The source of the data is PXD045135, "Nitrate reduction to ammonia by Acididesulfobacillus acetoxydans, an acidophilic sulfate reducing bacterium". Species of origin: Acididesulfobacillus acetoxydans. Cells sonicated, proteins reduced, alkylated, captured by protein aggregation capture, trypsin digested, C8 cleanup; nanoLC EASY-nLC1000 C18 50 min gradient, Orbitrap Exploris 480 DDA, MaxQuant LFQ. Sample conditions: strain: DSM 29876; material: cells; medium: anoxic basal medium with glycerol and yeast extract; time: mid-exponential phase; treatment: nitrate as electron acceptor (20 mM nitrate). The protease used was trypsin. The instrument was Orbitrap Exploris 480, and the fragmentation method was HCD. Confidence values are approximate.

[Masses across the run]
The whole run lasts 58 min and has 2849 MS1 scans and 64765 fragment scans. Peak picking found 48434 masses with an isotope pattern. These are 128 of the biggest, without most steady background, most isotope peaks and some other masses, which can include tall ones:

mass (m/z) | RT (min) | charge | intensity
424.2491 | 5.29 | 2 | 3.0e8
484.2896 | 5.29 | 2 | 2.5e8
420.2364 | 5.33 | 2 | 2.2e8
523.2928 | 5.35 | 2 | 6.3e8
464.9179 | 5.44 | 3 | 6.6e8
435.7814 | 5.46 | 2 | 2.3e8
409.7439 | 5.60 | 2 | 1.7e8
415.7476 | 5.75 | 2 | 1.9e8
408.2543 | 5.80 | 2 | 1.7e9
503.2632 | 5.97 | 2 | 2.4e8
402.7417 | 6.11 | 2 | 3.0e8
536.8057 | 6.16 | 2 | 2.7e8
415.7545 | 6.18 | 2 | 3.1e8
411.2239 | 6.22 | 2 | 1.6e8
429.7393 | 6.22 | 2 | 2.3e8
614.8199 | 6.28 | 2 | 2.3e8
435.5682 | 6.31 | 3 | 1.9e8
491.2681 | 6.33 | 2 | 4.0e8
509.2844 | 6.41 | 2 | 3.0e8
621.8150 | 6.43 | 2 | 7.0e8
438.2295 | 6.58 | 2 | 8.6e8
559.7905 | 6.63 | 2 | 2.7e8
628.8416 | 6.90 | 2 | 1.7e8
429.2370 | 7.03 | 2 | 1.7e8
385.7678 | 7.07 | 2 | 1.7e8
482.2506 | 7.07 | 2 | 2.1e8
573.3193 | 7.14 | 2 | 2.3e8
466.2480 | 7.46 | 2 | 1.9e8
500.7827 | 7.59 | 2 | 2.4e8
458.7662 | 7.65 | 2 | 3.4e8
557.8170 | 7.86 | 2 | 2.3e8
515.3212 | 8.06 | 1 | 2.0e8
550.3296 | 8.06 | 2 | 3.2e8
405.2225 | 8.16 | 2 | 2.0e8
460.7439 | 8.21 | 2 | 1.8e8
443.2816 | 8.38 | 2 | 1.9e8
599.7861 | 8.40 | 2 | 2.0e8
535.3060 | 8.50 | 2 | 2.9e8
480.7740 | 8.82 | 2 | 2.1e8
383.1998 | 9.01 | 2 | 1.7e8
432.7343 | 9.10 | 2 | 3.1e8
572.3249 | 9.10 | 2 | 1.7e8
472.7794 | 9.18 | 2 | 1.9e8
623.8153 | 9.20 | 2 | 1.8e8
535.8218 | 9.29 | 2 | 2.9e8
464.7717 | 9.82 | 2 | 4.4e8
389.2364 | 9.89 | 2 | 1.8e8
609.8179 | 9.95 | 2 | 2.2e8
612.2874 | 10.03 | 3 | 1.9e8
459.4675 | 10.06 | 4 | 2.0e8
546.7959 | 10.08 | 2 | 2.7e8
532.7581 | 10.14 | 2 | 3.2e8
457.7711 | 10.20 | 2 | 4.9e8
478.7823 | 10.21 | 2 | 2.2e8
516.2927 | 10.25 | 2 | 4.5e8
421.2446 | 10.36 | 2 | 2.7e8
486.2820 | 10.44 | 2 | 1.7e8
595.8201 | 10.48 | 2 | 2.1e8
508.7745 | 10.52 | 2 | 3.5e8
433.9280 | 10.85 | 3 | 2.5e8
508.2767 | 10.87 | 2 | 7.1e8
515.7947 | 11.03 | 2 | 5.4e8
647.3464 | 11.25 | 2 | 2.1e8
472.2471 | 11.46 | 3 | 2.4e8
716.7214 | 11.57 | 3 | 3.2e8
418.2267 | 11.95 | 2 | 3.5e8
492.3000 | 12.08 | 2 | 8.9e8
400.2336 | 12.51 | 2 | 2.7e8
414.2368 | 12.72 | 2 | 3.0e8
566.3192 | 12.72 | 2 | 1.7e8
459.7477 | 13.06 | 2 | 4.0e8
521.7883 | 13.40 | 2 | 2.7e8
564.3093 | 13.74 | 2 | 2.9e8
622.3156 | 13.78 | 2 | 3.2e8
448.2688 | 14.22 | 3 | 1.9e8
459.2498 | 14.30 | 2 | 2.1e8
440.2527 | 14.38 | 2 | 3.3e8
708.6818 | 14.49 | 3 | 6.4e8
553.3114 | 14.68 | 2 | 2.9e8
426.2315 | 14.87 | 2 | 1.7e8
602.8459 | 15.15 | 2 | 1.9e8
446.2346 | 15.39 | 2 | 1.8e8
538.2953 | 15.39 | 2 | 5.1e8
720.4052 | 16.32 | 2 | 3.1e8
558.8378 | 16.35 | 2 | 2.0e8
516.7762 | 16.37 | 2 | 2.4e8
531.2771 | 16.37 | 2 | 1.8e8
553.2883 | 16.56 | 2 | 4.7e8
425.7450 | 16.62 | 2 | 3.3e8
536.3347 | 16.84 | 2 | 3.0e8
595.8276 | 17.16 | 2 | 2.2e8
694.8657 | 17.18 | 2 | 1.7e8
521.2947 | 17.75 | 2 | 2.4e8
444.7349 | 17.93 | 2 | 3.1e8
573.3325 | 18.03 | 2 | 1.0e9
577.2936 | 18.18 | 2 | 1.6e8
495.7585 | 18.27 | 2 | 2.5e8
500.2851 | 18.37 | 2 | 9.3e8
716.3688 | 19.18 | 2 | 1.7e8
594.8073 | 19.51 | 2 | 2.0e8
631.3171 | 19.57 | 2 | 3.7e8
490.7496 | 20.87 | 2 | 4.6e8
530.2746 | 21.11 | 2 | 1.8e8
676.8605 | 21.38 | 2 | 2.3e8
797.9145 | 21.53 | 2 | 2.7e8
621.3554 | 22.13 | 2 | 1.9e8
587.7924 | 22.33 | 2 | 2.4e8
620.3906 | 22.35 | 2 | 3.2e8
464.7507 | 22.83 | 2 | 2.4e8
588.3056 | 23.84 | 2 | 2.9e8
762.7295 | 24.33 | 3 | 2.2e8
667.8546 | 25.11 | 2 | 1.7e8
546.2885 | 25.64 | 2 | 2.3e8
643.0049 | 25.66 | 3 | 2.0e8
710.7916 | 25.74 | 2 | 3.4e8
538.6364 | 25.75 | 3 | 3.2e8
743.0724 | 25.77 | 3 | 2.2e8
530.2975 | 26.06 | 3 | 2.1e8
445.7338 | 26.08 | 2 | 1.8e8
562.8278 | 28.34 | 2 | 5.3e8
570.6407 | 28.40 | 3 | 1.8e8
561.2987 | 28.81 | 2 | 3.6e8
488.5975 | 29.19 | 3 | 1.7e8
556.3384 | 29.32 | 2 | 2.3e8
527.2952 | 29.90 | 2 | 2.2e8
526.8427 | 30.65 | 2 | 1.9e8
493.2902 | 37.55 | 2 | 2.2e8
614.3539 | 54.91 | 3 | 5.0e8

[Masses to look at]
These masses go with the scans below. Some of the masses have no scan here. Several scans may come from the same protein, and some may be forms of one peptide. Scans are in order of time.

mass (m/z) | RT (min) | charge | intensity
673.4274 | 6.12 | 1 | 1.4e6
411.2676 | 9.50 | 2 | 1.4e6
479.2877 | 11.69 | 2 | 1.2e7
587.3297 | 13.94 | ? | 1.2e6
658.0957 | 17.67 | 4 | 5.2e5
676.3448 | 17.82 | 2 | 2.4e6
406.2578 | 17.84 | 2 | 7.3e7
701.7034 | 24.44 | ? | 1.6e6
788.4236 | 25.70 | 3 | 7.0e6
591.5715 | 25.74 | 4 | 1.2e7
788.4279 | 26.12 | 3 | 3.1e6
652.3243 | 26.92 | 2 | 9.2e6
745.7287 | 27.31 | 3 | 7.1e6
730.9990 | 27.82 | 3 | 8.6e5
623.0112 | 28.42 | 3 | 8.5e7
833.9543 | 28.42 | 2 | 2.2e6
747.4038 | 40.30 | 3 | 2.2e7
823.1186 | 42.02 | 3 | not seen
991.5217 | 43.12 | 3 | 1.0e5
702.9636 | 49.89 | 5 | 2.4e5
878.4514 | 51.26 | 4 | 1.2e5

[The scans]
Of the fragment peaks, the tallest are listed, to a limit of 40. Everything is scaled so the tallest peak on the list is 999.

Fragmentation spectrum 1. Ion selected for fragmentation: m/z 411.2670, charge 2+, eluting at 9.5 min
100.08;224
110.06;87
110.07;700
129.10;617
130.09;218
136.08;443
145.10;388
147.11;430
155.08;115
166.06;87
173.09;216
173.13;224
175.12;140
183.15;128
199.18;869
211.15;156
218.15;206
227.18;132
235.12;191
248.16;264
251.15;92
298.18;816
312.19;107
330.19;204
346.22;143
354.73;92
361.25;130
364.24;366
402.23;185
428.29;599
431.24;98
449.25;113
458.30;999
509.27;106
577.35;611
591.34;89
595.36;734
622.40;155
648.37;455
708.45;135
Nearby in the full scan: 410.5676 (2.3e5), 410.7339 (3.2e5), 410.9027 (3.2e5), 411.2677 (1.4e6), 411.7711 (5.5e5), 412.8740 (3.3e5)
Ions assigned: 147.11 y1, 248.16 y2, 361.25 y3, 458.30 y4, 595.36 y5, 298.18 y5++, 708.45 y6, 354.73 y6++, 227.18 b2, 364.24 b3, 129.10 y1-H2O, 130.09 y1-NH3, 577.35 y5-H2O, 346.22 b3-H2O, 199.18 a2, 183.15 internal PL-CO, 211.15 internal PL, 235.12 internal HP, 251.15 internal IH, 312.19 internal PLT, 449.25 internal HPLT, 110.07 imm. H
Top hit: LIHPLTK, probability 0.99

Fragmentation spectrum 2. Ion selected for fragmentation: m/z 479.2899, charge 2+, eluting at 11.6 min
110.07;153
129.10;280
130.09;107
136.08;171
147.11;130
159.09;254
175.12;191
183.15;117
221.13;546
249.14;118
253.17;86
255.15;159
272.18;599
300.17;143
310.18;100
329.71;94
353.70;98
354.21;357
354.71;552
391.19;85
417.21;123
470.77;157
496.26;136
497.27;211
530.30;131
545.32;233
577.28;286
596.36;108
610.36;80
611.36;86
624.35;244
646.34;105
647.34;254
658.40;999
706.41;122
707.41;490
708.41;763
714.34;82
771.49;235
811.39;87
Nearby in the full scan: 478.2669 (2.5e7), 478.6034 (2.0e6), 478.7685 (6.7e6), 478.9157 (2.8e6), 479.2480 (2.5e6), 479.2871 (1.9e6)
Ions assigned: 175.12 y1, 545.32 y4, 658.40 y5, 329.71 y5++, 771.49 y6, 300.17 b2, 272.18 a2, 470.77 prec-NH3++, 159.09 imm. W
Top hit: WIIQNKR, probability 0.95
Looks chimeric with: LRPQEPHWSER, charge 3, m/z 478.92; its peaks: 577.28 y4, 624.35 b5, 714.34 y5, 811.39 y6

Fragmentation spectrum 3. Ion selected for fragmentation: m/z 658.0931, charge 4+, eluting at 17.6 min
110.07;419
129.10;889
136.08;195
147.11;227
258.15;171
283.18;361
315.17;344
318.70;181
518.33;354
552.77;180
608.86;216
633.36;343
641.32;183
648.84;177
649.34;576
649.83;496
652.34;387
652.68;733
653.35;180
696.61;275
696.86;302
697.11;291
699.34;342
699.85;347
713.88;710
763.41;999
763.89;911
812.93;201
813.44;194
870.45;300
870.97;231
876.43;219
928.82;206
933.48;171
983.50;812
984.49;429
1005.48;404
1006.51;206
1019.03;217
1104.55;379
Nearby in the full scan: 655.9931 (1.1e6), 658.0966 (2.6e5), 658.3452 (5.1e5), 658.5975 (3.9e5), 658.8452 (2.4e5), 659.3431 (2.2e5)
Ions assigned: 147.11 y1, 518.33 y5, 633.36 y6, 1005.48 y9, 1104.55 y10, 552.77 y10++, 983.50 y18++, 1019.03 y19++, 713.88 b13++, 763.41 b14++, 812.93 b15++, 870.45 b16++, 129.10 y1-H2O, 110.07 imm. H, 136.08 imm. Y
Top hit: HKDIVAGGEDKYLVVDEQDGSVKK, probability 0.90

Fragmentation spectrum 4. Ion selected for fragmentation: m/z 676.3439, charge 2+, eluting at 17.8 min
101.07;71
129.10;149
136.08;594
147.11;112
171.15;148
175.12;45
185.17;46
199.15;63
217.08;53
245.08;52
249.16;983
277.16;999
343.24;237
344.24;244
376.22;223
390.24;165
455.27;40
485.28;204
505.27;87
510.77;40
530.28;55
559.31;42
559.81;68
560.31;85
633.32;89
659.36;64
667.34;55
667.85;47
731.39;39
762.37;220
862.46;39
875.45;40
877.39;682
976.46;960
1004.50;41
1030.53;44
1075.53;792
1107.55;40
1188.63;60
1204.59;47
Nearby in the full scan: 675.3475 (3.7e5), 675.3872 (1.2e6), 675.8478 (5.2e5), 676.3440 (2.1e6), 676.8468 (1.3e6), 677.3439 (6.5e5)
Ions assigned: 147.11 y1, 390.24 y4, 505.27 y5, 633.32 y6, 762.37 y7, 877.39 y8, 976.46 y9, 1075.53 y10, 277.16 b2, 376.22 b3, 129.10 y1-H2O, 249.16 a2, 667.34 prec-H2O++, 171.15 internal VV-CO, 199.15 internal VV, 217.08 internal DE-CO, 245.08 internal DE, 101.07 imm. Q, 136.08 imm. Y
Top hit: YLVVDEQDGSVK, probability 0.99

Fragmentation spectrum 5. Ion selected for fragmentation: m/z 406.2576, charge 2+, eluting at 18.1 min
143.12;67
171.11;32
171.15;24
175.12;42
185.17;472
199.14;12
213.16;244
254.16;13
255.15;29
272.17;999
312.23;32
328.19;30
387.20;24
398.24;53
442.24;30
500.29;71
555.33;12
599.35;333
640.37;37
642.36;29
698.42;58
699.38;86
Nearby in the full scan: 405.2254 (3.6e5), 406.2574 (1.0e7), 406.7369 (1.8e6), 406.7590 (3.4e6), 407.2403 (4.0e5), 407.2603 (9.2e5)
Ions assigned: 175.12 y1, 272.17 y2, 387.20 y3, 500.29 y4, 599.35 y5, 698.42 y6, 213.16 b2, 312.23 b3, 254.16 y2-H2O, 255.15 y2-NH3, 185.17 a2, 171.15 internal VV-CO, 199.14 internal VV, 328.19 internal VLD
Top hit: LVVLDPR, probability 0.99

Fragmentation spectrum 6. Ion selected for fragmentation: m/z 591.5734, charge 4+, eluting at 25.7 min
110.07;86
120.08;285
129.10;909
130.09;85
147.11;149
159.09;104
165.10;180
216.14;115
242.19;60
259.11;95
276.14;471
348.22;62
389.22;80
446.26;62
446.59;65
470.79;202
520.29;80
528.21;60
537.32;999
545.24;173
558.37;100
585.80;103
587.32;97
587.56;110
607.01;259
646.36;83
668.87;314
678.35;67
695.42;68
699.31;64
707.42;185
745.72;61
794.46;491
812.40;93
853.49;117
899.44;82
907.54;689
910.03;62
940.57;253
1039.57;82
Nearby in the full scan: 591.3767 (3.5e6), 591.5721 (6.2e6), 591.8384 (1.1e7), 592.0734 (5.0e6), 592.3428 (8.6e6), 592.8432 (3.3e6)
Ions assigned: 147.11 y1, 558.37 y6, 695.42 y7, 348.22 y7++, 853.49 y9, 1039.57 y10, 520.29 y10++, 668.87 y13++, 446.26 y13+++, 910.03 y18++, 607.01 y18+++, 745.72 y21+++, 545.24 b4, 699.31 b6, 812.40 b7, 899.44 b8, 678.35 b19+++, 129.10 y1-H2O, 130.09 y1-NH3, 242.19 y2-H2O, 528.21 b4-NH3, 587.32 prec-NH3++++, 110.07 imm. H, 159.09 imm. W, 446.59 y13+++ M+1
Top hit: KWDDPGLSKPSLWGTHAVGALK, probability 0.99
Looks chimeric with: FQLSGIPPAPR, charge 2, m/z 591.84; its peaks: 276.14 b2, 537.32 y5, 646.36 b6, 707.42 y7, 794.46 y8, 907.54 y9

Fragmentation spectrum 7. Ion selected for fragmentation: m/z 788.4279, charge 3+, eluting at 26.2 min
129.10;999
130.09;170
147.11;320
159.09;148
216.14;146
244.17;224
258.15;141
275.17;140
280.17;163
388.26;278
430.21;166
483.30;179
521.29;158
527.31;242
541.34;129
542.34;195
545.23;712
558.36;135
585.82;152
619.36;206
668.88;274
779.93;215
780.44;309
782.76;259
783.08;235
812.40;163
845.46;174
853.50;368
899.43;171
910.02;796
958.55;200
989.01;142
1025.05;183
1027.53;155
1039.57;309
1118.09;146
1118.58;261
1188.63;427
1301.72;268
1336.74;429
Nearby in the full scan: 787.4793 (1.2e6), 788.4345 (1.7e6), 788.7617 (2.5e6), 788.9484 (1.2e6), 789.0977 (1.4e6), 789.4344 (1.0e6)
Same neutral mass as scan 6, at another charge and at about the same time. Shared peaks include scan 6's b7, b8, y1, y6, y9, y10, y13++ and y18++.
Ions assigned: 147.11 y1, 388.26 y4, 244.17 y5++, 558.36 y6, 853.50 y9, 1039.57 y10, 1336.74 y13, 668.88 y13++, 910.02 y18++, 1025.05 y20++, 1118.09 y21++, 430.21 b3, 545.23 b4, 812.40 b7, 899.43 b8, 1027.53 b9, 129.10 y1-H2O, 130.09 y1-NH3, 541.34 y6-NH3, 782.76 prec-NH3+++, 216.14 internal SK, 258.15 internal GLS, 483.30 internal PGLSK, 159.09 imm. W, 1118.58 y21++ M+1
Top hit: KWDDPGLSKPSLWGTHAVGALK, probability 0.99

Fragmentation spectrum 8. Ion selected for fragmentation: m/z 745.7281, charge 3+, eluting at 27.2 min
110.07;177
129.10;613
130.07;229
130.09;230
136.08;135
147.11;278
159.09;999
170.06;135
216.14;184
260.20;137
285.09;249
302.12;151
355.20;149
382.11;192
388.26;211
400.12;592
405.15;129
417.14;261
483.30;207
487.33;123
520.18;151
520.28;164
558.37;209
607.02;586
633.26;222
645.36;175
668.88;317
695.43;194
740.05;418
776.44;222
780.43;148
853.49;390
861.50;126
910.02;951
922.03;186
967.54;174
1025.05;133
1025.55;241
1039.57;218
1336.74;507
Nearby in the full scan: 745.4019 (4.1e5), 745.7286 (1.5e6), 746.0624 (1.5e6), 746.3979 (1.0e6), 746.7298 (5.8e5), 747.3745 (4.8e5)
Against scan 7, this peptide measures about 128.10 Da lighter. The peaks in common include that scan's y4, y6, y9, y10, y13, y13++, y18++ and y20++. Moved by the same mass: scan 7's b3 to 302.12 (b2 here), b4 to 417.14 (b3 here).
Ions assigned: 147.11 y1, 260.20 y2, 388.26 y4, 487.33 y5, 558.37 y6, 695.43 y7, 853.49 y9, 1039.57 y10, 520.28 y10++, 1336.74 y13, 668.88 y13++, 776.44 y15++, 861.50 y17++, 910.02 y18++, 607.02 y18+++, 967.54 y19++, 645.36 y19+++, 1025.05 y20++, 302.12 b2, 417.14 b3, 129.10 y1-H2O, 130.09 y1-NH3, 740.05 prec-NH3+++, 216.14 internal SK, 355.20 internal PGLS, 483.30 internal PGLSK, 110.07 imm. H, 159.09 imm. W
Top hit: WDDPGLSKPSLWGTHAVGALK, probability 0.99

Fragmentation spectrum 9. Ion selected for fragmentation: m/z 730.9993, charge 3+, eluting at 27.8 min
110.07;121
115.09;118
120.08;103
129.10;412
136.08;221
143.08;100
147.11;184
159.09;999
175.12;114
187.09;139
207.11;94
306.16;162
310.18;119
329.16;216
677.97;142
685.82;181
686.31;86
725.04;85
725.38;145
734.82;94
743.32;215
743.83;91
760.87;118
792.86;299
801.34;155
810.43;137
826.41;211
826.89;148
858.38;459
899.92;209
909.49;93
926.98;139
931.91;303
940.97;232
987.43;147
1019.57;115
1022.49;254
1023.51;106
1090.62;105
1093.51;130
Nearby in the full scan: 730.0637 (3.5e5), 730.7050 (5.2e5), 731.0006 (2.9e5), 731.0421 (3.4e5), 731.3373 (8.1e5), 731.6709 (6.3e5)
Ions assigned: 147.11 y1, 1022.49 y8, 1093.51 y9, 685.82 y11++, 743.32 y12++, 792.86 y13++, 858.38 y14++, 931.91 y15++, 143.08 b2, 329.16 b3, 129.10 y1-H2O, 734.82 y12-NH3++, 760.87 y13-CH4SO++, 899.92 y15-CH4SO++, 115.09 a2, 120.08 imm. F, 136.08 imm. Y, 159.09 imm. W
Top hit: AAWFMVDNYAQQM(ox)SDRNK, probability 0.99
Looks chimeric with: RDGLDEDWLAAAQRSPVYK, charge 3, m/z 730.71; its peaks: 310.18 y2, 686.31 b6, 801.34 b7, 987.43 b8, 1019.57 y9

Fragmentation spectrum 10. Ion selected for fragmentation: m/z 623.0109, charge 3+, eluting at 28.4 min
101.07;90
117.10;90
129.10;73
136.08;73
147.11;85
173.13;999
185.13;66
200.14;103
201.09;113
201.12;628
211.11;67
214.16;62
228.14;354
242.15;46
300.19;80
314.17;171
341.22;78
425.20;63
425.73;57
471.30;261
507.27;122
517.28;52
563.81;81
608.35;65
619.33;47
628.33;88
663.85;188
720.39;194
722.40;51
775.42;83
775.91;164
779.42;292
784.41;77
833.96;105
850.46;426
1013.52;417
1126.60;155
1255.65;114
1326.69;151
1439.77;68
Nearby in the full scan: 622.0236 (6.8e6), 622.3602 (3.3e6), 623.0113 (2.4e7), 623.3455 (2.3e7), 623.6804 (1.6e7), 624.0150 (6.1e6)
Ions assigned: 147.11 y1, 471.30 y5, 608.35 y6, 722.40 y7, 779.42 y8, 850.46 y9, 425.73 y9++, 1013.52 y10, 507.27 y10++, 1126.60 y11, 563.81 y11++, 1255.65 y12, 628.33 y12++, 1326.69 y13, 663.85 y13++, 1439.77 y14, 720.39 y14++, 784.41 y15++, 833.96 y16++, 201.12 b2, 300.19 b3, 129.10 y1-H2O, 619.33 y12-H2O++, 775.42 y15-H2O++, 775.91 y15-NH3++, 173.13 a2, 185.13 internal LA, 200.14 internal VQ-CO, 201.09 internal AE, 214.16 internal QL-CO, 228.14 internal VQ, 242.15 internal QL, 314.17 internal LAE, 101.07 imm. Q, 136.08 imm. Y
Top hit: TVVQLAELYAGNHPAGVK, probability 0.99

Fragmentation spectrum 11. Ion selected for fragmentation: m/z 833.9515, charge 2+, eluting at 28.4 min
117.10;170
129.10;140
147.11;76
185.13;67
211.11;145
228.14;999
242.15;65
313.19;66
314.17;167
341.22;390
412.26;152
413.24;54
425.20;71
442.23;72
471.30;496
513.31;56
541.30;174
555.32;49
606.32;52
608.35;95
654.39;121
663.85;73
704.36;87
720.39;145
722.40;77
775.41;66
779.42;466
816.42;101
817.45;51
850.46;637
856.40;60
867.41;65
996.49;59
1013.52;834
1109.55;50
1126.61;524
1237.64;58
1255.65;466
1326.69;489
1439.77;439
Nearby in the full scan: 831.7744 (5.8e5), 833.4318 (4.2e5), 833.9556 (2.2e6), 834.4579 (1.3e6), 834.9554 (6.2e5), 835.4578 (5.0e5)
Compared with scan 10, the neutral mass is about 200.12 Da lighter. The two peak together, so the shorter may have broken off the longer in the ion source. Shared peaks include that scan's y9, y10, y11, y12, y13, y13++, y14 and y14++.
Ions assigned: 147.11 y1, 471.30 y5, 608.35 y6, 722.40 y7, 779.42 y8, 850.46 y9, 1013.52 y10, 1126.61 y11, 1255.65 y12, 1326.69 y13, 663.85 y13++, 1439.77 y14, 720.39 y14++, 228.14 b2, 341.22 b3, 412.26 b4, 541.30 b5, 654.39 b6, 817.45 b7, 129.10 y1-H2O, 996.49 y10-NH3, 1237.64 y12-H2O, 775.41 y15-H2O++, 211.11 b2-NH3, 513.31 a5, 185.13 internal LA, 242.15 internal QL, 313.19 internal QLA, 314.17 internal LAE, 442.23 internal QLAE
Top hit: VQLAELYAGNHPAGVK, probability 0.99

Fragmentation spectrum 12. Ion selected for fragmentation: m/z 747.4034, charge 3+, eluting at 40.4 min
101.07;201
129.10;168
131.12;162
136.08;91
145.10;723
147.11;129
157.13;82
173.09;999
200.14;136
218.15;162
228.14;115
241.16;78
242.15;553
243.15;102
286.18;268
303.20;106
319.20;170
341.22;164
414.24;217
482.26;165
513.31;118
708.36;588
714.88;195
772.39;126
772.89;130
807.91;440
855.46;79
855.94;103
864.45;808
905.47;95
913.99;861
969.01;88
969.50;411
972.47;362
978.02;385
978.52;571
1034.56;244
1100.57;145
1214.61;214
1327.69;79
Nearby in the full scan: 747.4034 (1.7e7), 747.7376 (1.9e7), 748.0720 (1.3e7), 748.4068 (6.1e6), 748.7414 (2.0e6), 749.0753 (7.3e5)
Ions assigned: 147.11 y1, 218.15 y2, 319.20 y3, 482.26 y4, 708.36 y6, 972.47 y8, 1100.57 y9, 1214.61 y10, 1327.69 y11, 714.88 y12++, 772.39 y13++, 807.91 y14++, 864.45 y15++, 913.99 y16++, 978.02 y17++, 1034.56 y18++, 173.09 b2, 286.18 b3, 414.24 b4, 513.31 b5, 129.10 y1-H2O, 200.14 y2-H2O, 855.94 y15-NH3++, 905.47 y16-NH3++, 969.01 y17-H2O++, 969.50 y17-NH3++, 145.10 a2, 228.14 internal QV, 242.15 internal LQ, 341.22 internal LQV, 101.07 imm. Q, 136.08 imm. Y, 772.89 y13++ M+1, 978.52 y17++ M+1
Top hit: TALQVLADTLNKYTPEYTAK, probability 0.99

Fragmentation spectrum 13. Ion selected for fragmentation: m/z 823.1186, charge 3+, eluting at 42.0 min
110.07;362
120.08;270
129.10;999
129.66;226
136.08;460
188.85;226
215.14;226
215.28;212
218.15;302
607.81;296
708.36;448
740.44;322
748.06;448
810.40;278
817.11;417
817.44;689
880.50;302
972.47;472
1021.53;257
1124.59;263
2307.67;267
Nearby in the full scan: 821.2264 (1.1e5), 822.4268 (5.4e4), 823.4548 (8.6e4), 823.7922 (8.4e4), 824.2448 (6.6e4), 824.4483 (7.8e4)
Compared with scan 12, the neutral mass is about 227.15 Da heavier. Recurring here: that scan's y2, y6 and y8. Moved by the same mass: scan 12's b5 to 740.44 (b7 here).
Ions assigned: 218.15 y2, 708.36 y6, 972.47 y8, 607.81 y10++, 740.44 b7, 880.50 b16++, 129.10 y1-H2O, 817.11 prec-H2O+++, 817.44 prec-NH3+++, 215.14 internal TL, 136.08 imm. Y
Top hit: ARTALQVLADTLNKYTPEYTAK, probability 0.60

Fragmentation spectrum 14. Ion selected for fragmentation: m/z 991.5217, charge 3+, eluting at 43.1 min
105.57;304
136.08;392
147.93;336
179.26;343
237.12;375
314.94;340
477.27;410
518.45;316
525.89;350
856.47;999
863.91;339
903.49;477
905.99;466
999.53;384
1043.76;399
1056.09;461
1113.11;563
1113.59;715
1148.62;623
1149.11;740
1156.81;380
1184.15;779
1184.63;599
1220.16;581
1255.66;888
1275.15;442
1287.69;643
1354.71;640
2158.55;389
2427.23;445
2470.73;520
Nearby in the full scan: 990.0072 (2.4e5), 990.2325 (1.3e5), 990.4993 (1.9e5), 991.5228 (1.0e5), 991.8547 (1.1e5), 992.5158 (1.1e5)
Ions assigned: -
Top hit: not identified

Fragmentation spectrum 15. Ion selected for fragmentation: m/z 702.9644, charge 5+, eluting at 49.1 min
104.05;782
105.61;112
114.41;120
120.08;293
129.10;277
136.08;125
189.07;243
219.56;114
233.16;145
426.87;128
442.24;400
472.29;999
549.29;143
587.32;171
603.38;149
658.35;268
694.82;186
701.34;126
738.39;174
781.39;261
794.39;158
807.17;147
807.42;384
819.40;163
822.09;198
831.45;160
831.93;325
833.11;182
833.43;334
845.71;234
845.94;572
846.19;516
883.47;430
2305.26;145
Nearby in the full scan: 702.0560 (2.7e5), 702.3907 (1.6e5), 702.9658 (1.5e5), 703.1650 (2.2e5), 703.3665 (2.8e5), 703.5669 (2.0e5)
Ions assigned: 472.29 y4, 587.32 y5, 658.35 y6, 883.47 y8, 442.24 y8++, 189.07 b2, 104.05 imm. M, 120.08 imm. F, 136.08 imm. Y
Top hit: MGVGQYFHKTPDDFIKEVLHIGDPQADPTVR, probability 0.60

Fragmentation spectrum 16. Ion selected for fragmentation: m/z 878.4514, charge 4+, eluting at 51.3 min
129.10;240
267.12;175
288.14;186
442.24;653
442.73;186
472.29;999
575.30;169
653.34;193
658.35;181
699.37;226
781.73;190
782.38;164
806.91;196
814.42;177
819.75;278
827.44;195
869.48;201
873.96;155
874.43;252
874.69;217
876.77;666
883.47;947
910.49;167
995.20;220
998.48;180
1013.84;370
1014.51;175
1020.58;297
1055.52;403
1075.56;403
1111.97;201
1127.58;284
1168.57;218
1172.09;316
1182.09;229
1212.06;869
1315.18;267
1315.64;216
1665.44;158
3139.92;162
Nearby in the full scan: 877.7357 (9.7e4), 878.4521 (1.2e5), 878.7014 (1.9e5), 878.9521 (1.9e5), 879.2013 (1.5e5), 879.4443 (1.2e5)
Ions assigned: 472.29 y4, 658.35 y6, 883.47 y8, 442.24 y8++, 998.48 y9, 1055.52 y10, 653.34 y12++, 1075.56 y19++, 288.14 b3, 1172.09 b20++, 781.73 b20+++, 876.77 b23+++, 1013.84 b27+++, 873.96 prec-H2O++++
Top hit: MGVGQYFHKTPDDFIKEVLHIGDPQADPTVR, probability 0.90

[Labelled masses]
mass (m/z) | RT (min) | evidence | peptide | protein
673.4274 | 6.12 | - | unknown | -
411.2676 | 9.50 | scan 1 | LIHPLTK | Dimethyl sulfoxide reductase DmsA (A0A8S0WHC7)
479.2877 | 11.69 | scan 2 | WIIQNKR | Dimethyl sulfoxide reductase DmsA (A0A8S0WHC7)
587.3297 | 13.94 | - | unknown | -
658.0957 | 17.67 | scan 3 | HKDIVAGGEDKYLVVDEQDGSVKK | Dimethyl sulfoxide reductase DmsA (A0A8S0WHC7)
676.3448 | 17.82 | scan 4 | YLVVDEQDGSVK | Dimethyl sulfoxide reductase DmsA (A0A8S0WHC7)
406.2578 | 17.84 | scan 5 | LVVLDPR | Dimethyl sulfoxide reductase DmsA (A0A8S0WHC7)
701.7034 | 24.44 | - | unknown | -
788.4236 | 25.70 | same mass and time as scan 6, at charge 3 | KWDDPGLSKPSLWGTHAVGALK | Dimethyl sulfoxide reductase DmsA (A0A8S0WHC7)
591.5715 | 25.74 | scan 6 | KWDDPGLSKPSLWGTHAVGALK | Dimethyl sulfoxide reductase DmsA (A0A8S0WHC7)
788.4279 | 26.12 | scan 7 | KWDDPGLSKPSLWGTHAVGALK | Dimethyl sulfoxide reductase DmsA (A0A8S0WHC7)
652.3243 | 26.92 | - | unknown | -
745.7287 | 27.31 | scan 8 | WDDPGLSKPSLWGTHAVGALK | Dimethyl sulfoxide reductase DmsA (A0A8S0WHC7)
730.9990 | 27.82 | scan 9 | AAWFMVDNYAQQM(ox)SDRNK | Dimethyl sulfoxide reductase DmsA (A0A8S0WHC7)
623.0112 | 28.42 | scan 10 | TVVQLAELYAGNHPAGVK | Dimethyl sulfoxide reductase DmsA (A0A8S0WHC7)
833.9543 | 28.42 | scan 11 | VQLAELYAGNHPAGVK | Dimethyl sulfoxide reductase DmsA (A0A8S0WHC7)
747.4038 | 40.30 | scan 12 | TALQVLADTLNKYTPEYTAK | Dimethyl sulfoxide reductase DmsA (A0A8S0WHC7)
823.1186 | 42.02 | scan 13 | ARTALQVLADTLNKYTPEYTAK (uncertain) | Dimethyl sulfoxide reductase DmsA (A0A8S0WHC7), if the peptide is right
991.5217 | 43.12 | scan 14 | unknown | -
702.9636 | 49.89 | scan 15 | MGVGQYFHKTPDDFIKEVLHIGDPQADPTVR (uncertain) | Dimethyl sulfoxide reductase DmsA (A0A8S0WHC7), if the peptide is right
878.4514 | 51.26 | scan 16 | MGVGQYFHKTPDDFIKEVLHIGDPQADPTVR | Dimethyl sulfoxide reductase DmsA (A0A8S0WHC7)

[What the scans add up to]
- Scans 1, 2, 3, 4, 5, 6, 7, 8, 9, 10, 11, 12 and 16: 12 peptides of Dimethyl sulfoxide reductase DmsA (DEACI_1722, A0A8S0WHC7). These scans cover residues 263-269, 298-304, 319-325, 330-374, 377-396, 404-421, 503-520 and 595-625 of its 826 residues. Scans 13 and 15 may belong here too.